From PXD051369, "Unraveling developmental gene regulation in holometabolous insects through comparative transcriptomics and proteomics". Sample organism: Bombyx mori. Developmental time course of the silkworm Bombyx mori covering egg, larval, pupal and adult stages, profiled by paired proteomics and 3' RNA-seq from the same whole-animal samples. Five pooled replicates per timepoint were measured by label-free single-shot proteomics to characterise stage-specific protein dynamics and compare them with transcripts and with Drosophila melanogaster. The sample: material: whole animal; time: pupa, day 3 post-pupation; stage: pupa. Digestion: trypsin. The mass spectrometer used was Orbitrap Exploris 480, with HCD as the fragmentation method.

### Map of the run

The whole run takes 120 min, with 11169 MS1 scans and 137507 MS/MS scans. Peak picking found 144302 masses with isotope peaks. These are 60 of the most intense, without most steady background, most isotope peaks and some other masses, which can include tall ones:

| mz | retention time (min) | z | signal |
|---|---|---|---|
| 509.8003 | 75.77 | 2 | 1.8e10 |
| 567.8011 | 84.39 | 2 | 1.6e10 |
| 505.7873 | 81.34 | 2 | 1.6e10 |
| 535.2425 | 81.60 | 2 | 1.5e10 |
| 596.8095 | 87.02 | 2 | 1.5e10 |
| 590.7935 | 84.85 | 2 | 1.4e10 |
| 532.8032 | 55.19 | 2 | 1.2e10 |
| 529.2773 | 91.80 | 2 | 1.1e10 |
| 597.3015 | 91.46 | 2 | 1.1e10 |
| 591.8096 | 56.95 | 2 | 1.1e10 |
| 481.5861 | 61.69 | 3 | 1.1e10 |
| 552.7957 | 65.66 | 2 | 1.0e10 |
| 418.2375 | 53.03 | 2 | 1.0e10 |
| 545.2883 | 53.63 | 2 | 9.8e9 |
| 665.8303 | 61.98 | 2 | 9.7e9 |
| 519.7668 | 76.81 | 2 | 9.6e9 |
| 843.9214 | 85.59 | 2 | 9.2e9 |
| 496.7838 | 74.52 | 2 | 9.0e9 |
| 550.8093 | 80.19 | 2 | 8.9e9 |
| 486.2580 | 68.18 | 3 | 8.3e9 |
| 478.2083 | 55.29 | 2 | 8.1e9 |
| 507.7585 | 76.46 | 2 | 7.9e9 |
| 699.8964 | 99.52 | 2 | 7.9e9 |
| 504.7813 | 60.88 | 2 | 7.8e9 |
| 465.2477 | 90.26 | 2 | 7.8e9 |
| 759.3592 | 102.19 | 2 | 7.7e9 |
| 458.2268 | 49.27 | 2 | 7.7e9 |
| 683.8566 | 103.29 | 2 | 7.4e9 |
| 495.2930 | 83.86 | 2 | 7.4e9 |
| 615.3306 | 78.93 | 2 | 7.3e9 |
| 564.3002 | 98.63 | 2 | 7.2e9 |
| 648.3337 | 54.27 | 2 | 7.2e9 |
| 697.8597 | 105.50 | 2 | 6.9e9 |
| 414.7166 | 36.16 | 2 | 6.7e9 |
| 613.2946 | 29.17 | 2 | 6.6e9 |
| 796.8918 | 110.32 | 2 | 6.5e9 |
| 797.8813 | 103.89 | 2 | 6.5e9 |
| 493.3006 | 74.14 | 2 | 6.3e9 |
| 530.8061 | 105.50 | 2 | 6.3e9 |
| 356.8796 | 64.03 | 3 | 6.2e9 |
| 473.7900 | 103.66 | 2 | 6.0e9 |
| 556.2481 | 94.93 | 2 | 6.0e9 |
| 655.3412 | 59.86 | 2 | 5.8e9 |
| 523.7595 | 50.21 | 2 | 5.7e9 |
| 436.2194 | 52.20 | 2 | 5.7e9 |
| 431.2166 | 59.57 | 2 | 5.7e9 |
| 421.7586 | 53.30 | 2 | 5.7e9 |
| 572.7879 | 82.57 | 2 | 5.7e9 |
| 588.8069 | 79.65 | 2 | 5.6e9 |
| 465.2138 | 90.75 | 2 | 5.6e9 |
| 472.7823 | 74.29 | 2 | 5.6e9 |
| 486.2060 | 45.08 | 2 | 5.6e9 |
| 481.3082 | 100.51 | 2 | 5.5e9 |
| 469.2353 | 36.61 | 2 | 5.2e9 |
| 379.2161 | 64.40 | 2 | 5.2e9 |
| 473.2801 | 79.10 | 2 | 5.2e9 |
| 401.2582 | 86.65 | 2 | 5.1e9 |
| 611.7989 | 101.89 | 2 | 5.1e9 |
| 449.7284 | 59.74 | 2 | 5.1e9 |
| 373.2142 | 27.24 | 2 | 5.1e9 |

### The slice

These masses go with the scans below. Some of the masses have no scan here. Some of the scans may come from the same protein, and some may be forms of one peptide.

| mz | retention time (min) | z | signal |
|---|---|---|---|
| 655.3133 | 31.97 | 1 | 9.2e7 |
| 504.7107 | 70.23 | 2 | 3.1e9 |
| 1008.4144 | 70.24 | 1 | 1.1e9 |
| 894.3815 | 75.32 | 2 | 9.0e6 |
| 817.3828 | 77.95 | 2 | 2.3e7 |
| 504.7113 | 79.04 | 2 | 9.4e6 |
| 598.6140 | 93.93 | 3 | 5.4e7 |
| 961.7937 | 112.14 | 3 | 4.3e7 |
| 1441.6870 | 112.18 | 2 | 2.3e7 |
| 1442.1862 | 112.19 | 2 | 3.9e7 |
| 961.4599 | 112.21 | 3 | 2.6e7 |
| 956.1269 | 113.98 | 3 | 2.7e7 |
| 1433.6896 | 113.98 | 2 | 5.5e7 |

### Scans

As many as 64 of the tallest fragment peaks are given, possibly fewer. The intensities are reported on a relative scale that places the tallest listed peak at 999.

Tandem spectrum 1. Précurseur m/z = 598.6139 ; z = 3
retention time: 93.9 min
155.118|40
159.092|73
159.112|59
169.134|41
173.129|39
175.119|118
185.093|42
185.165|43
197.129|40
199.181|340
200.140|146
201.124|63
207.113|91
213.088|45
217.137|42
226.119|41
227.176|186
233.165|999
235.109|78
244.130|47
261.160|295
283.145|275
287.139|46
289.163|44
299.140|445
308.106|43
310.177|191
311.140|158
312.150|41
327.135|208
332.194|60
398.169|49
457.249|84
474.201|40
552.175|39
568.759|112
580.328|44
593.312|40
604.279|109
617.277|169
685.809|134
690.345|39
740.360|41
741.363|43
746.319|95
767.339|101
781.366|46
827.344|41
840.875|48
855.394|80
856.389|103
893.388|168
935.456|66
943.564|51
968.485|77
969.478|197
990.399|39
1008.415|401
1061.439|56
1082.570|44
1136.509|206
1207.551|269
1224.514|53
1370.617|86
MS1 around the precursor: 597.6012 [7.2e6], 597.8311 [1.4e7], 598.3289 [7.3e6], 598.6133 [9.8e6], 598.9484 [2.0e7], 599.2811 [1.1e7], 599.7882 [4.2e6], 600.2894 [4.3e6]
Ranked matches:
* LFYYAKDFEC[Carbamidomethyl]FYK (99%)
Peaks accounted for:
233.17,a2
299.14,internal-YY-CO
1008.42,y7
261.16,b2
283.15,internal-FY-CO
1207.55,y9
327.14,internal-YY
1136.51,y8
310.18,y2
617.28,y4
893.39,y6
311.14,internal-FY
200.14,internal-AK
685.81,y10++
568.76,y8++
604.28,y9++
767.34,y11++
746.32,y5
207.11,internal-YA-CO
1370.62,y10
457.25,y3
235.11,internal-YA
398.17,internal-YYA
840.88,y12++
244.13,internal-KD
308.11,internal-C[Carbamidomethyl]F
474.20,internal-FYY
990.40,y7-H2O
552.18,internal-DFEC[Carbamidomethyl]

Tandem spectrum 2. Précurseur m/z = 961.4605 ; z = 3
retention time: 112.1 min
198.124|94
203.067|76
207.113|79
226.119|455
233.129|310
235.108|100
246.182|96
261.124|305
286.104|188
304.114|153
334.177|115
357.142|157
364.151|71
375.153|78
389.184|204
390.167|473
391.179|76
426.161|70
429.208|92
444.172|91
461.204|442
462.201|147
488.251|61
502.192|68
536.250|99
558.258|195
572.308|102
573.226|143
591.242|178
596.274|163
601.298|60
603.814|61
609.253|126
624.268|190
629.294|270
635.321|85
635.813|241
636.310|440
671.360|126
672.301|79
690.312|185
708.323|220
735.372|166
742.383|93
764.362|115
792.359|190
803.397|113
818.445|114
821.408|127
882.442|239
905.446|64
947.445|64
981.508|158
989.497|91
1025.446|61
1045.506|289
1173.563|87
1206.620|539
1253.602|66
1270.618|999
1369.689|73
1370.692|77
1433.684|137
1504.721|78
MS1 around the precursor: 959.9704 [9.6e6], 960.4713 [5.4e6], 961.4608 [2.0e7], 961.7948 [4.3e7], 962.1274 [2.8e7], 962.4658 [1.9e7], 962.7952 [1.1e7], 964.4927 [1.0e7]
Ranked matches:
* SDTASFVLPAPYEAYPQYFVNM[Oxidation]EVK (99%)
Peaks accounted for:
1270.62,y10
1206.62,y10-CH4SO
390.17,internal-PYE
226.12,internal-PQ
461.20,internal-APYE
636.31,y5
233.13,internal-PY-CO
261.12,internal-PY
1045.51,y8
629.29,internal-PAPYEA
635.81,y10++
882.44,y7
708.32,b7
389.18,internal-YPQ
558.26,internal-PAPYE
624.27,internal-PYEAY
286.10,b3-H2O
690.31,b7-H2O
591.24,b6-H2O
735.37,y6
981.51,y8-CH4SO
357.14,b4-H2O
304.11,b3
1433.68,y11
821.41,b8
609.25,b6
334.18,internal-SFV
818.45,y7-CH4SO
803.40,b8-H2O
572.31,y5-CH4SO
235.11,internal-SF
536.25,internal-PQYF
246.18,y2
198.12,internal-PQ-CO
444.17,b5-H2O
989.50,b10
1173.56,y9
635.32,internal-PQYFV
207.11,internal-SF-CO
1504.72,y12
375.15,b4
1370.69,y11-CH4SO isotope
203.07,b2
1369.69,y11-CH4SO
364.15,internal-YEA
1253.60,y10-NH3
947.45,y15++
603.81,y10-CH4SO++

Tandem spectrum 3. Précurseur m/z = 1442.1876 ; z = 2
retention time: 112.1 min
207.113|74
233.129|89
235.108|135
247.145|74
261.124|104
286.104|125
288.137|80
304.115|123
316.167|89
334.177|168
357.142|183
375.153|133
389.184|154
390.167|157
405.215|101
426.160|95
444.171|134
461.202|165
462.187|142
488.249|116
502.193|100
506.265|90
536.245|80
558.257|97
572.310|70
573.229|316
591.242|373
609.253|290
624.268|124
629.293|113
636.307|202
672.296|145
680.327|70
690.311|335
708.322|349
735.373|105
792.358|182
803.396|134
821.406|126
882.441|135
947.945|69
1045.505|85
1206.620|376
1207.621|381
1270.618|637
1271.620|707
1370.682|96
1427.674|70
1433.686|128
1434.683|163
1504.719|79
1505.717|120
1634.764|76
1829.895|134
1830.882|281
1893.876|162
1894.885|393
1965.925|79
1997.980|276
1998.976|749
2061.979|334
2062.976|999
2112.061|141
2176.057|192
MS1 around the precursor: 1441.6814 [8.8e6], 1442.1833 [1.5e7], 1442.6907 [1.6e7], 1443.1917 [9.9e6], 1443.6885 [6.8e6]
Ranked matches:
* SDTASFVLPAPYEAYPQYFVNM[Oxidation]EVK at M+1 (85%)
* SDTASFVLPAPYEAYPQ[Deamidated]YFVNM[Oxidation]EVK (10%)
The extra dalton could be deamidation or an isotope peak.
Peaks accounted for, assuming the first:
2062.98,y17 isotope
1998.98,y17-CH4SO isotope
1271.62,y10 isotope
1270.62,y10
1894.89,y15 isotope
1207.62,y10-CH4SO isotope
1206.62,y10-CH4SO
591.24,b6-H2O
708.32,b7
690.31,b7-H2O
2061.98,y17
609.25,b6
1997.98,y17-CH4SO
636.31,y5
357.14,b4-H2O
334.18,internal-SFV
461.20,internal-APYE
1434.68,y11 isotope
1893.88,y15
390.17,internal-PYE
389.18,internal-YPQ
462.19,b5
882.44,y7
444.17,b5-H2O
803.40,b8-H2O
375.15,b4
1433.69,y11
821.41,b8
286.10,b3-H2O
624.27,internal-PYEAY
304.12,b3
1505.72,y12 isotope
629.29,internal-PAPYEA
735.37,y6
405.22,internal-ASFV
558.26,internal-PAPYE
316.17,internal-SFV-H2O
1045.51,y8
1504.72,y12
572.31,y5-CH4SO
680.33,a7

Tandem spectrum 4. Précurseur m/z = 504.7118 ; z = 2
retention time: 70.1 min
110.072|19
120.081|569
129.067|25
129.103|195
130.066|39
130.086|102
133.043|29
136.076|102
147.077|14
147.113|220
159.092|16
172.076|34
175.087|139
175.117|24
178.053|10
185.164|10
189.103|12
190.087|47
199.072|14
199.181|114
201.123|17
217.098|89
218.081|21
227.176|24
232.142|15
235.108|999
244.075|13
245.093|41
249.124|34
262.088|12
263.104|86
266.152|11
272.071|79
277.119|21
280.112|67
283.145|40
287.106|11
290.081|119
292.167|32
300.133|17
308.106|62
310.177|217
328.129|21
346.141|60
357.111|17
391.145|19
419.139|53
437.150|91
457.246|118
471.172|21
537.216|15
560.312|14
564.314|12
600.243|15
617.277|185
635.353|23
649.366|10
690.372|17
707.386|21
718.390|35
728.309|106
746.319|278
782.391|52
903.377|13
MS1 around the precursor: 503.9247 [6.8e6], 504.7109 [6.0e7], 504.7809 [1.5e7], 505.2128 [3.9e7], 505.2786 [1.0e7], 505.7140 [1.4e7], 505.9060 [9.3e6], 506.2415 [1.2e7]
Against scan 1, the neutral mass is about 785.41 Da lighter. Recurring here: that scan's y2, y3, y4 and y5.
Ranked matches:
* DFEC[Carbamidomethyl]FYK (99%)
Peaks accounted for:
235.11,a2
120.08,imm(F)
746.32,y5
147.11,y1
310.18,y2
129.10,y1-H2O
617.28,y4
290.08,internal-EC[Carbamidomethyl]
457.25,y3
728.31,y5-H2O
136.08,imm(Y)
130.09,y1-NH3
437.15,internal-FEC[Carbamidomethyl]
263.10,b2
272.07,internal-EC[Carbamidomethyl]-H2O
280.11,internal-C[Carbamidomethyl]F-CO
308.11,internal-C[Carbamidomethyl]F
419.14,internal-FEC[Carbamidomethyl]-H2O
245.09,b2-H2O
249.12,internal-FE-CO
292.17,y2-H2O
133.04,imm(C(cam))
471.17,internal-C[Carbamidomethyl]FY
277.12,internal-FE
262.09,internal-EC[Carbamidomethyl]-CO

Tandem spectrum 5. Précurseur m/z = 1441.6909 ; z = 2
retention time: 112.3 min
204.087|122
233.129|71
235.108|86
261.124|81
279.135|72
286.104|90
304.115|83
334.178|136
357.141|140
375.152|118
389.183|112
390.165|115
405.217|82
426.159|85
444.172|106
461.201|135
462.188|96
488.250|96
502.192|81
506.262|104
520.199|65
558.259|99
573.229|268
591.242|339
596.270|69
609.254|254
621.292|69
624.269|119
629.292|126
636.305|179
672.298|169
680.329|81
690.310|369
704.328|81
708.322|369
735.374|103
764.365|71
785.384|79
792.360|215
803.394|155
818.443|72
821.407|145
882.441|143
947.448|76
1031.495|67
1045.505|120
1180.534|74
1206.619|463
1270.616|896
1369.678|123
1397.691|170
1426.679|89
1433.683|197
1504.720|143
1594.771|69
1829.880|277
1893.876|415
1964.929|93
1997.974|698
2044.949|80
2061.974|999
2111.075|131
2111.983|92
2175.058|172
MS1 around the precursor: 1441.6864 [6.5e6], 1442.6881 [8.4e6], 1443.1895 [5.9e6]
Same neutral mass as scan 2, at another charge and at about the same time. The peaks in common include that scan's y5, y6, y7, y8, y10, y11, y12 and y15++.
Ranked matches:
* SDTASFVLPAPYEAYPQYFVNM[Oxidation]EVK (99%)
Peaks accounted for:
2061.97,y17
1270.62,y10
1997.97,y17-CH4SO
1206.62,y10-CH4SO
1893.88,y15
708.32,b7
690.31,b7-H2O
591.24,b6-H2O
1829.88,y15-CH4SO
609.25,b6
1433.68,y11
636.31,y5
2175.06,y18
803.39,b8-H2O
821.41,b8
882.44,y7
1504.72,y12
357.14,b4-H2O
334.18,internal-SFV
629.29,internal-PAPYEA
1369.68,y11-CH4SO
1045.51,y8
624.27,internal-PYEAY
375.15,b4
390.17,internal-PYE
389.18,internal-YPQ
444.17,b5-H2O
735.37,y6
558.26,internal-PAPYE
462.19,b5
1964.93,y16
286.10,b3-H2O
235.11,internal-SF
304.12,b3
405.22,internal-ASFV
261.12,internal-PY
680.33,a7
2044.95,y17-NH3
947.45,y15++
818.44,y7-CH4SO
233.13,internal-PY-CO
1031.50,y17++

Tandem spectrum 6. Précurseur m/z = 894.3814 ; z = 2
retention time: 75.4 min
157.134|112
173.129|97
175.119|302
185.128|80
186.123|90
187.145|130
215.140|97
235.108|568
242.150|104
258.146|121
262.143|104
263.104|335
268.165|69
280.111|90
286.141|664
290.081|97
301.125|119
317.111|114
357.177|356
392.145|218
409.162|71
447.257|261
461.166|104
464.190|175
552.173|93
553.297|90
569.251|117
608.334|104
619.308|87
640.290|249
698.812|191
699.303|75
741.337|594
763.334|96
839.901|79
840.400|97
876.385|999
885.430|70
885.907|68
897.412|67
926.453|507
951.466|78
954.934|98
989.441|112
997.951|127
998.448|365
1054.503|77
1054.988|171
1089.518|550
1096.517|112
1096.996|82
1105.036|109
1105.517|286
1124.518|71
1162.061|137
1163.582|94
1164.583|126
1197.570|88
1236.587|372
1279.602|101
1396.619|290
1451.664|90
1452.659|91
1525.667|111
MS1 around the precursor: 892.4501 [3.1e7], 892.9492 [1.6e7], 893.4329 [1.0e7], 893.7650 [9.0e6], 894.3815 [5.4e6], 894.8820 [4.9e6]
Against scan 4, the neutral mass is about 779.34 Da heavier. The peaks in common include that scan's b2. Moved by the same mass: scan 4's y1 to 926.45 (y7 here), y2 to 1089.52 (y8 here), y3 to 1236.59 (y9 here), y4 to 1396.62 (y10 here), y5 to 1525.67 (y11 here).
Ranked matches:
* DFEC[Carbamidomethyl]FYK[Carbamidomethyl]TAC[Carbamidomethyl]YAR (90%)
Peaks accounted for:
741.34,y6
235.11,a2
1089.52,y8
926.45,y7
1236.59,y9
263.10,b2
175.12,y1
1396.62,y10
640.29,y5
392.15,b3
698.81,y10++
569.25,y4
1525.67,y11
763.33,y11++
552.17,b4

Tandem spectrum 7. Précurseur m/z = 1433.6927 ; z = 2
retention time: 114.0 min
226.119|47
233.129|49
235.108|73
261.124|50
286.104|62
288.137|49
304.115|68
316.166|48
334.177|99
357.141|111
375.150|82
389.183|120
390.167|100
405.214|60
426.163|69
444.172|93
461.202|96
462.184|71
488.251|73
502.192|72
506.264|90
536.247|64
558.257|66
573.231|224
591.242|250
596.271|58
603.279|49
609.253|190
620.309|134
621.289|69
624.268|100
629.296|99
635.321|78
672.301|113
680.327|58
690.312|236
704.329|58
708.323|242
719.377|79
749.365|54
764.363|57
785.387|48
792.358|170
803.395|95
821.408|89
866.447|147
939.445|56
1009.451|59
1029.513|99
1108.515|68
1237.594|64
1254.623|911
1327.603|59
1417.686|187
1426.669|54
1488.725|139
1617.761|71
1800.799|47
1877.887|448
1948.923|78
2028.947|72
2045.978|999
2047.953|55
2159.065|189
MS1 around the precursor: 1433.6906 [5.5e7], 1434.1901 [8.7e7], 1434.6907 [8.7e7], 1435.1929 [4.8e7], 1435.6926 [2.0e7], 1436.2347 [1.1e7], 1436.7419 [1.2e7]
Against scan 2, this peptide measures about 15.99 Da lighter. Shared peaks include that scan's b3, b4, b6, b7 and b8. Moved by the same mass: that scan's y5 to 620.31, y6 to 719.38, y7 to 866.45, y8 to 1029.51, y10 to 1254.62.
Ranked matches:
* SDTASFVLPAPYEAYPQYFVNMEVK (99%)
Peaks accounted for:
2045.98,y17
1254.62,y10
1877.89,y15
591.24,b6-H2O
708.32,b7
690.31,b7-H2O
609.25,b6
2159.07,y18
1417.69,y11
866.45,y7
1488.73,y12
620.31,y5
389.18,internal-YPQ
357.14,b4-H2O
390.17,internal-PYE
624.27,internal-PYEAY
629.30,internal-PAPYEA
1029.51,y8
334.18,internal-SFV
461.20,internal-APYE
803.40,b8-H2O
444.17,b5-H2O
506.26,y4
821.41,b8
375.15,b4
719.38,y6
635.32,internal-PQYFV
1948.92,y16
235.11,internal-SF
488.25,y4-H2O
2028.95,y17-NH3
462.18,b5
1617.76,y13
304.12,b3
558.26,internal-PAPYE
1237.59,y10-NH3
286.10,b3-H2O
405.21,internal-ASFV
680.33,a7
939.45,y15++
749.37,internal-PQYFVN
261.12,internal-PY
603.28,y5-NH3
233.13,internal-PY-CO
316.17,internal-SFV-H2O
226.12,internal-PQ

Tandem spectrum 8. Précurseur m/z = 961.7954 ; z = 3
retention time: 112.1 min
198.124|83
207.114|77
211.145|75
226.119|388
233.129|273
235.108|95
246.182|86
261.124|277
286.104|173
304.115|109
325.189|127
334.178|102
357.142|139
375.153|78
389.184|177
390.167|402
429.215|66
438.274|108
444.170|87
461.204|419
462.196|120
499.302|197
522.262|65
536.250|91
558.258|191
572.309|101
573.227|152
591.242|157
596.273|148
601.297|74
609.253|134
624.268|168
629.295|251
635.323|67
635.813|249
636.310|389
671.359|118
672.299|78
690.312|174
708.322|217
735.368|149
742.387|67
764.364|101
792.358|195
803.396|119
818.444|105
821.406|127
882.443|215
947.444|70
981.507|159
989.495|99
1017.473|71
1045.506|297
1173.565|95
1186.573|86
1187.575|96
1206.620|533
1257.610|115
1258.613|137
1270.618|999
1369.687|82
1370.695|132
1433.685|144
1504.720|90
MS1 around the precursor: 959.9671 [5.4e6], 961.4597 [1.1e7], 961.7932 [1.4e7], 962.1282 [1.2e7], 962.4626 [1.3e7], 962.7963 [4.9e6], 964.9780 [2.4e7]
Ranked matches:
* SDTASFVLPAPYEAYPQYFVNM[Oxidation]EVK at M+1 (99%)
Peaks accounted for:
1270.62,y10
1206.62,y10-CH4SO
461.20,internal-APYE
390.17,internal-PYE
636.31,y5
226.12,internal-PQ
1045.51,y8
261.12,internal-PY
233.13,internal-PY-CO
629.30,internal-PAPYEA
635.81,y10++
708.32,b7
882.44,y7
558.26,internal-PAPYE
389.18,internal-YPQ
690.31,b7-H2O
286.10,b3-H2O
624.27,internal-PYEAY
981.51,y8-CH4SO
591.24,b6-H2O
735.37,y6
1433.69,y11
357.14,b4-H2O
609.25,b6
1370.70,y11-CH4SO isotope
821.41,b8
803.40,b8-H2O
304.12,b3
818.44,y7-CH4SO
334.18,internal-SFV
572.31,y5-CH4SO
989.50,b10
235.11,internal-SF
1173.57,y9
536.25,internal-PQYF
1504.72,y12
444.17,b5-H2O
246.18,y2
198.12,internal-PQ-CO
1369.69,y11-CH4SO
375.15,b4
207.11,internal-SF-CO
211.15,internal-LP
947.44,y15++
635.32,internal-PQYFV
429.22,internal-PAPY
522.26,y4

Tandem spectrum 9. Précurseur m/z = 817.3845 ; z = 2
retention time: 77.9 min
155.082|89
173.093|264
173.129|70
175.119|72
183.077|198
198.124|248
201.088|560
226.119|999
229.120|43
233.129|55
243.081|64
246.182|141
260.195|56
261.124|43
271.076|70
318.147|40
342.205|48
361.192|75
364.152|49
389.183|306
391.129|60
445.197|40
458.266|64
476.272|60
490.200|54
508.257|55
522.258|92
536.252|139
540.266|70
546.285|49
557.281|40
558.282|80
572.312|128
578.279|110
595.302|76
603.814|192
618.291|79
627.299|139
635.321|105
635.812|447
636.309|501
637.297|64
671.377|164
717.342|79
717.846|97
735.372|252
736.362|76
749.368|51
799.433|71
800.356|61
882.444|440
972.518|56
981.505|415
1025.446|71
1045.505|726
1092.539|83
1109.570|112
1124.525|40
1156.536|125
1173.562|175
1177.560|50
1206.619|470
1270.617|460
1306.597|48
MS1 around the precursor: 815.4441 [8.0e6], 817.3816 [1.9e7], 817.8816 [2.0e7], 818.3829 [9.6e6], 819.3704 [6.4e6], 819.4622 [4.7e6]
Compared with scan 2, this peptide measures about 1248.61 Da lighter. Shared peaks include that scan's y2, y5, y6, y7, y8, y9, y10 and y10++.
Ranked matches:
* EAYPQYFVNM[Oxidation]EVK (99%)
Peaks accounted for:
226.12,internal-PQ
1045.51,y8
201.09,b2
636.31,y5
1206.62,y10-CH4SO
1270.62,y10
635.81,y10++
882.44,y7
981.51,y8-CH4SO
389.18,internal-YPQ
173.09,a2
735.37,y6
198.12,internal-PQ-CO
183.08,b2-H2O
603.81,y10-CH4SO++
1173.56,y9
671.38,y6-CH4SO
246.18,y2
536.25,internal-PQYF
627.30,y10-NH3++
1156.54,y9-NH3
1109.57,y9-CH4SO
578.28,y9-H2O++
635.32,internal-PQYFV
717.85,y11++ isotope
522.26,y4
717.34,y11++
618.29,y5-H2O
391.13,internal-NM[Oxidation]E
233.13,internal-YP-CO
490.20,internal-VNM[Oxidation]E
749.37,internal-PQYFVN
364.15,b3
261.12,internal-YP
229.12,internal-EV

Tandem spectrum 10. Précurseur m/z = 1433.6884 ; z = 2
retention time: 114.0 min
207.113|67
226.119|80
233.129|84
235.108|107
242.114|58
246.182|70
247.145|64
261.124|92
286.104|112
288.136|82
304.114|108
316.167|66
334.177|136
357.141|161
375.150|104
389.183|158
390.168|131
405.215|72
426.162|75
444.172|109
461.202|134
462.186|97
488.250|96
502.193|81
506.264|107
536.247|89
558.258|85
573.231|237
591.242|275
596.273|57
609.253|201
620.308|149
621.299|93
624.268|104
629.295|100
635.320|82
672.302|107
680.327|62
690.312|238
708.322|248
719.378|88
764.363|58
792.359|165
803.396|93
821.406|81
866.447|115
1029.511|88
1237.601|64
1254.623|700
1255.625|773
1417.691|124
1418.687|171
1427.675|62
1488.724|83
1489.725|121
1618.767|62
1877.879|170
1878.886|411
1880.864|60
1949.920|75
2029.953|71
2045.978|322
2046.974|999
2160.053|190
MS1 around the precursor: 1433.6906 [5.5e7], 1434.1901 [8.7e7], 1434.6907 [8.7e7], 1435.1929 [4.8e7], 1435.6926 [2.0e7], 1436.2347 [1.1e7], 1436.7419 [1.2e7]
The same precursor as scan 7 and at about the same time. Recurring here: scan 7's y6, y7, y8, y10, y11, y12, y15 and y17.
Ranked matches:
* SDTASFVLPAPYEAYPQYFVNMEVK (99%)
Peaks accounted for:
1255.63,y10 isotope
1254.62,y10
2045.98,y17
591.24,b6-H2O
708.32,b7
690.31,b7-H2O
609.25,b6
1418.69,y11 isotope
1877.88,y15
357.14,b4-H2O
389.18,internal-YPQ
620.31,y5
334.18,internal-SFV
461.20,internal-APYE
390.17,internal-PYE
1417.69,y11
1489.73,y12 isotope
866.45,y7
286.10,b3-H2O
444.17,b5-H2O
304.11,b3
235.11,internal-SF
506.26,y4
375.15,b4
624.27,internal-PYEAY
629.30,internal-PAPYEA
462.19,b5
488.25,y4-H2O
803.40,b8-H2O
261.12,internal-PY
719.38,y6
1029.51,y8
558.26,internal-PAPYE
233.13,internal-PY-CO
1488.72,y12
635.32,internal-PQYFV
821.41,b8
226.12,internal-PQ
405.22,internal-ASFV
246.18,y2
207.11,internal-SF-CO
316.17,internal-SFV-H2O
247.15,internal-FV
1237.60,y10-NH3
680.33,a7

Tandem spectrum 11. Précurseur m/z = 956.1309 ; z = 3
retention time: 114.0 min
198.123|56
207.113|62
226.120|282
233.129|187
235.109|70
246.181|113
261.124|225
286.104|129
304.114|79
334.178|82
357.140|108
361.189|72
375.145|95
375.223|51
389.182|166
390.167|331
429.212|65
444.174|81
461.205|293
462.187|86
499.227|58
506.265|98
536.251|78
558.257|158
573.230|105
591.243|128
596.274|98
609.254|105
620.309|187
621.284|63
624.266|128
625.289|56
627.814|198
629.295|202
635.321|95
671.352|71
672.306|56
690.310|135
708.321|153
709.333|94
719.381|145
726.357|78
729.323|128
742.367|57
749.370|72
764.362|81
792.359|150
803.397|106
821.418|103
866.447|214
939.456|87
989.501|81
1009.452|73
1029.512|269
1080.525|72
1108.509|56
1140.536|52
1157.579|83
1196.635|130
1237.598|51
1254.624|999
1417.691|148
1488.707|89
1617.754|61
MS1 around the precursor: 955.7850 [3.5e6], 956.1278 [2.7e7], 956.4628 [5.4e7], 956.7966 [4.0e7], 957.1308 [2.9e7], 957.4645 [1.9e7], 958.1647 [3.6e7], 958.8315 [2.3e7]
Same neutral mass as scan 7, at another charge and at about the same time. Recurring here: scan 7's y6, y7, y8, y10, y11, y12, y13 and y15++.
Ranked matches:
* SDTASFVLPAPYEAYPQYFVNMEVK (99%)
Peaks accounted for:
1254.62,y10
390.17,internal-PYE
461.21,internal-APYE
226.12,internal-PQ
1029.51,y8
261.12,internal-PY
866.45,y7
629.30,internal-PAPYEA
627.81,y10++
233.13,internal-PY-CO
620.31,y5
389.18,internal-YPQ
558.26,internal-PAPYE
708.32,b7
1417.69,y11
719.38,y6
690.31,b7-H2O
286.10,b3-H2O
591.24,b6-H2O
624.27,internal-PYEAY
246.18,y2
357.14,b4-H2O
803.40,b8-H2O
609.25,b6
821.42,b8
506.27,y4
375.15,b4
635.32,internal-PQYFV
709.33,y11++
1488.71,y12
939.46,y15++
462.19,b5
1157.58,y9
334.18,internal-SFV
444.17,b5-H2O
989.50,b10
304.11,b3
536.25,internal-PQYF
361.19,internal-FVN
235.11,internal-SF
429.21,internal-PAPY
207.11,internal-SF-CO
1617.75,y13
198.12,internal-PQ-CO
1140.54,y9-NH3
1237.60,y10-NH3
375.22,y3

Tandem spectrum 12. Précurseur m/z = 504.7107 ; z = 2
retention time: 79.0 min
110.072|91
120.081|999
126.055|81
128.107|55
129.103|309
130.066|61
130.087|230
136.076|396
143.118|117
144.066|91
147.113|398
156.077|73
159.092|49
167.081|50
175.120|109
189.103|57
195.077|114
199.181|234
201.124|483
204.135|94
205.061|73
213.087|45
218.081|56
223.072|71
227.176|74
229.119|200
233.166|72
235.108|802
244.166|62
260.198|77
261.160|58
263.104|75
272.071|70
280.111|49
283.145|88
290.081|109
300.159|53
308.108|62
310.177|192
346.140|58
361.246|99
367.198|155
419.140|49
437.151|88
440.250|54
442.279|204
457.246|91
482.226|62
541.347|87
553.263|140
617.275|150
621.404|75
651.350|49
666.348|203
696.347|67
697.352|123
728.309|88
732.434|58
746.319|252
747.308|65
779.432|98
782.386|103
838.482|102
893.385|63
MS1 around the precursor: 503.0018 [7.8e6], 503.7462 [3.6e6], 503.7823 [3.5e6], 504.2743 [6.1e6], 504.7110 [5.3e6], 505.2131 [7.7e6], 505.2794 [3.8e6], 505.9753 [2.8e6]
The same precursor as scan 4, but 9 min later. Recurring here: that scan's b2, y1, y2, y3, y4 and y5.
Ranked matches:
* DFEC[Carbamidomethyl]FYK (99%)
Peaks accounted for:
120.08,imm(F)
235.11,a2
147.11,y1
136.08,imm(Y)
129.10,y1-H2O
746.32,y5
130.09,y1-NH3
310.18,y2
617.28,y4
290.08,internal-EC[Carbamidomethyl]
457.25,y3
728.31,y5-H2O
437.15,internal-FEC[Carbamidomethyl]
263.10,b2
272.07,internal-EC[Carbamidomethyl]-H2O
893.39,y6
308.11,internal-C[Carbamidomethyl]F
419.14,internal-FEC[Carbamidomethyl]-H2O
280.11,internal-C[Carbamidomethyl]F-CO

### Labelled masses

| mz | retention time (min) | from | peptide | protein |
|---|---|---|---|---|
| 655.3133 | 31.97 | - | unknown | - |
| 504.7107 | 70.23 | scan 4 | DFEC[Carbamidomethyl]FYK | Arylphorin (G9I6Y1) |
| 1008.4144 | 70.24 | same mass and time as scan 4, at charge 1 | DFEC[Carbamidomethyl]FYK | Arylphorin (G9I6Y1) |
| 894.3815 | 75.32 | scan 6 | DFEC[Carbamidomethyl]FYK[Carbamidomethyl]TAC[Carbamidomethyl]YAR | Arylphorin (G9I6Y1) |
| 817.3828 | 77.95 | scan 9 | EAYPQYFVNM[Oxidation]EVK | Arylphorin (G9I6Y1) |
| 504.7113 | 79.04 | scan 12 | DFEC[Carbamidomethyl]FYK | Arylphorin (G9I6Y1) |
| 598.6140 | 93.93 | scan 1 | LFYYAKDFEC[Carbamidomethyl]FYK | Arylphorin (G9I6Y1) |
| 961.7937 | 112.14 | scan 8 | SDTASFVLPAPYEAYPQYFVNM[Oxidation]EVK at M+1 | Arylphorin (G9I6Y1) |
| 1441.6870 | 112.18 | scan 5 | SDTASFVLPAPYEAYPQYFVNM[Oxidation]EVK | Arylphorin (G9I6Y1) |
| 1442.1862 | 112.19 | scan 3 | SDTASFVLPAPYEAYPQYFVNM[Oxidation]EVK at M+1 | Arylphorin (G9I6Y1) |
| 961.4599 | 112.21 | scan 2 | SDTASFVLPAPYEAYPQYFVNM[Oxidation]EVK | Arylphorin (G9I6Y1) |
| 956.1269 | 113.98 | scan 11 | SDTASFVLPAPYEAYPQYFVNMEVK | Arylphorin (G9I6Y1) |
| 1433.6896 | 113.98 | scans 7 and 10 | SDTASFVLPAPYEAYPQYFVNMEVK | Arylphorin (G9I6Y1) |

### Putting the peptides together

- Scans 1, 2, 3, 4, 5, 6, 7, 8, 9, 10, 11 and 12: 5 peptides of Arylphorin (100862800, G9I6Y1). These scans cover residues 111-129 and 149-173 of its 696 residues.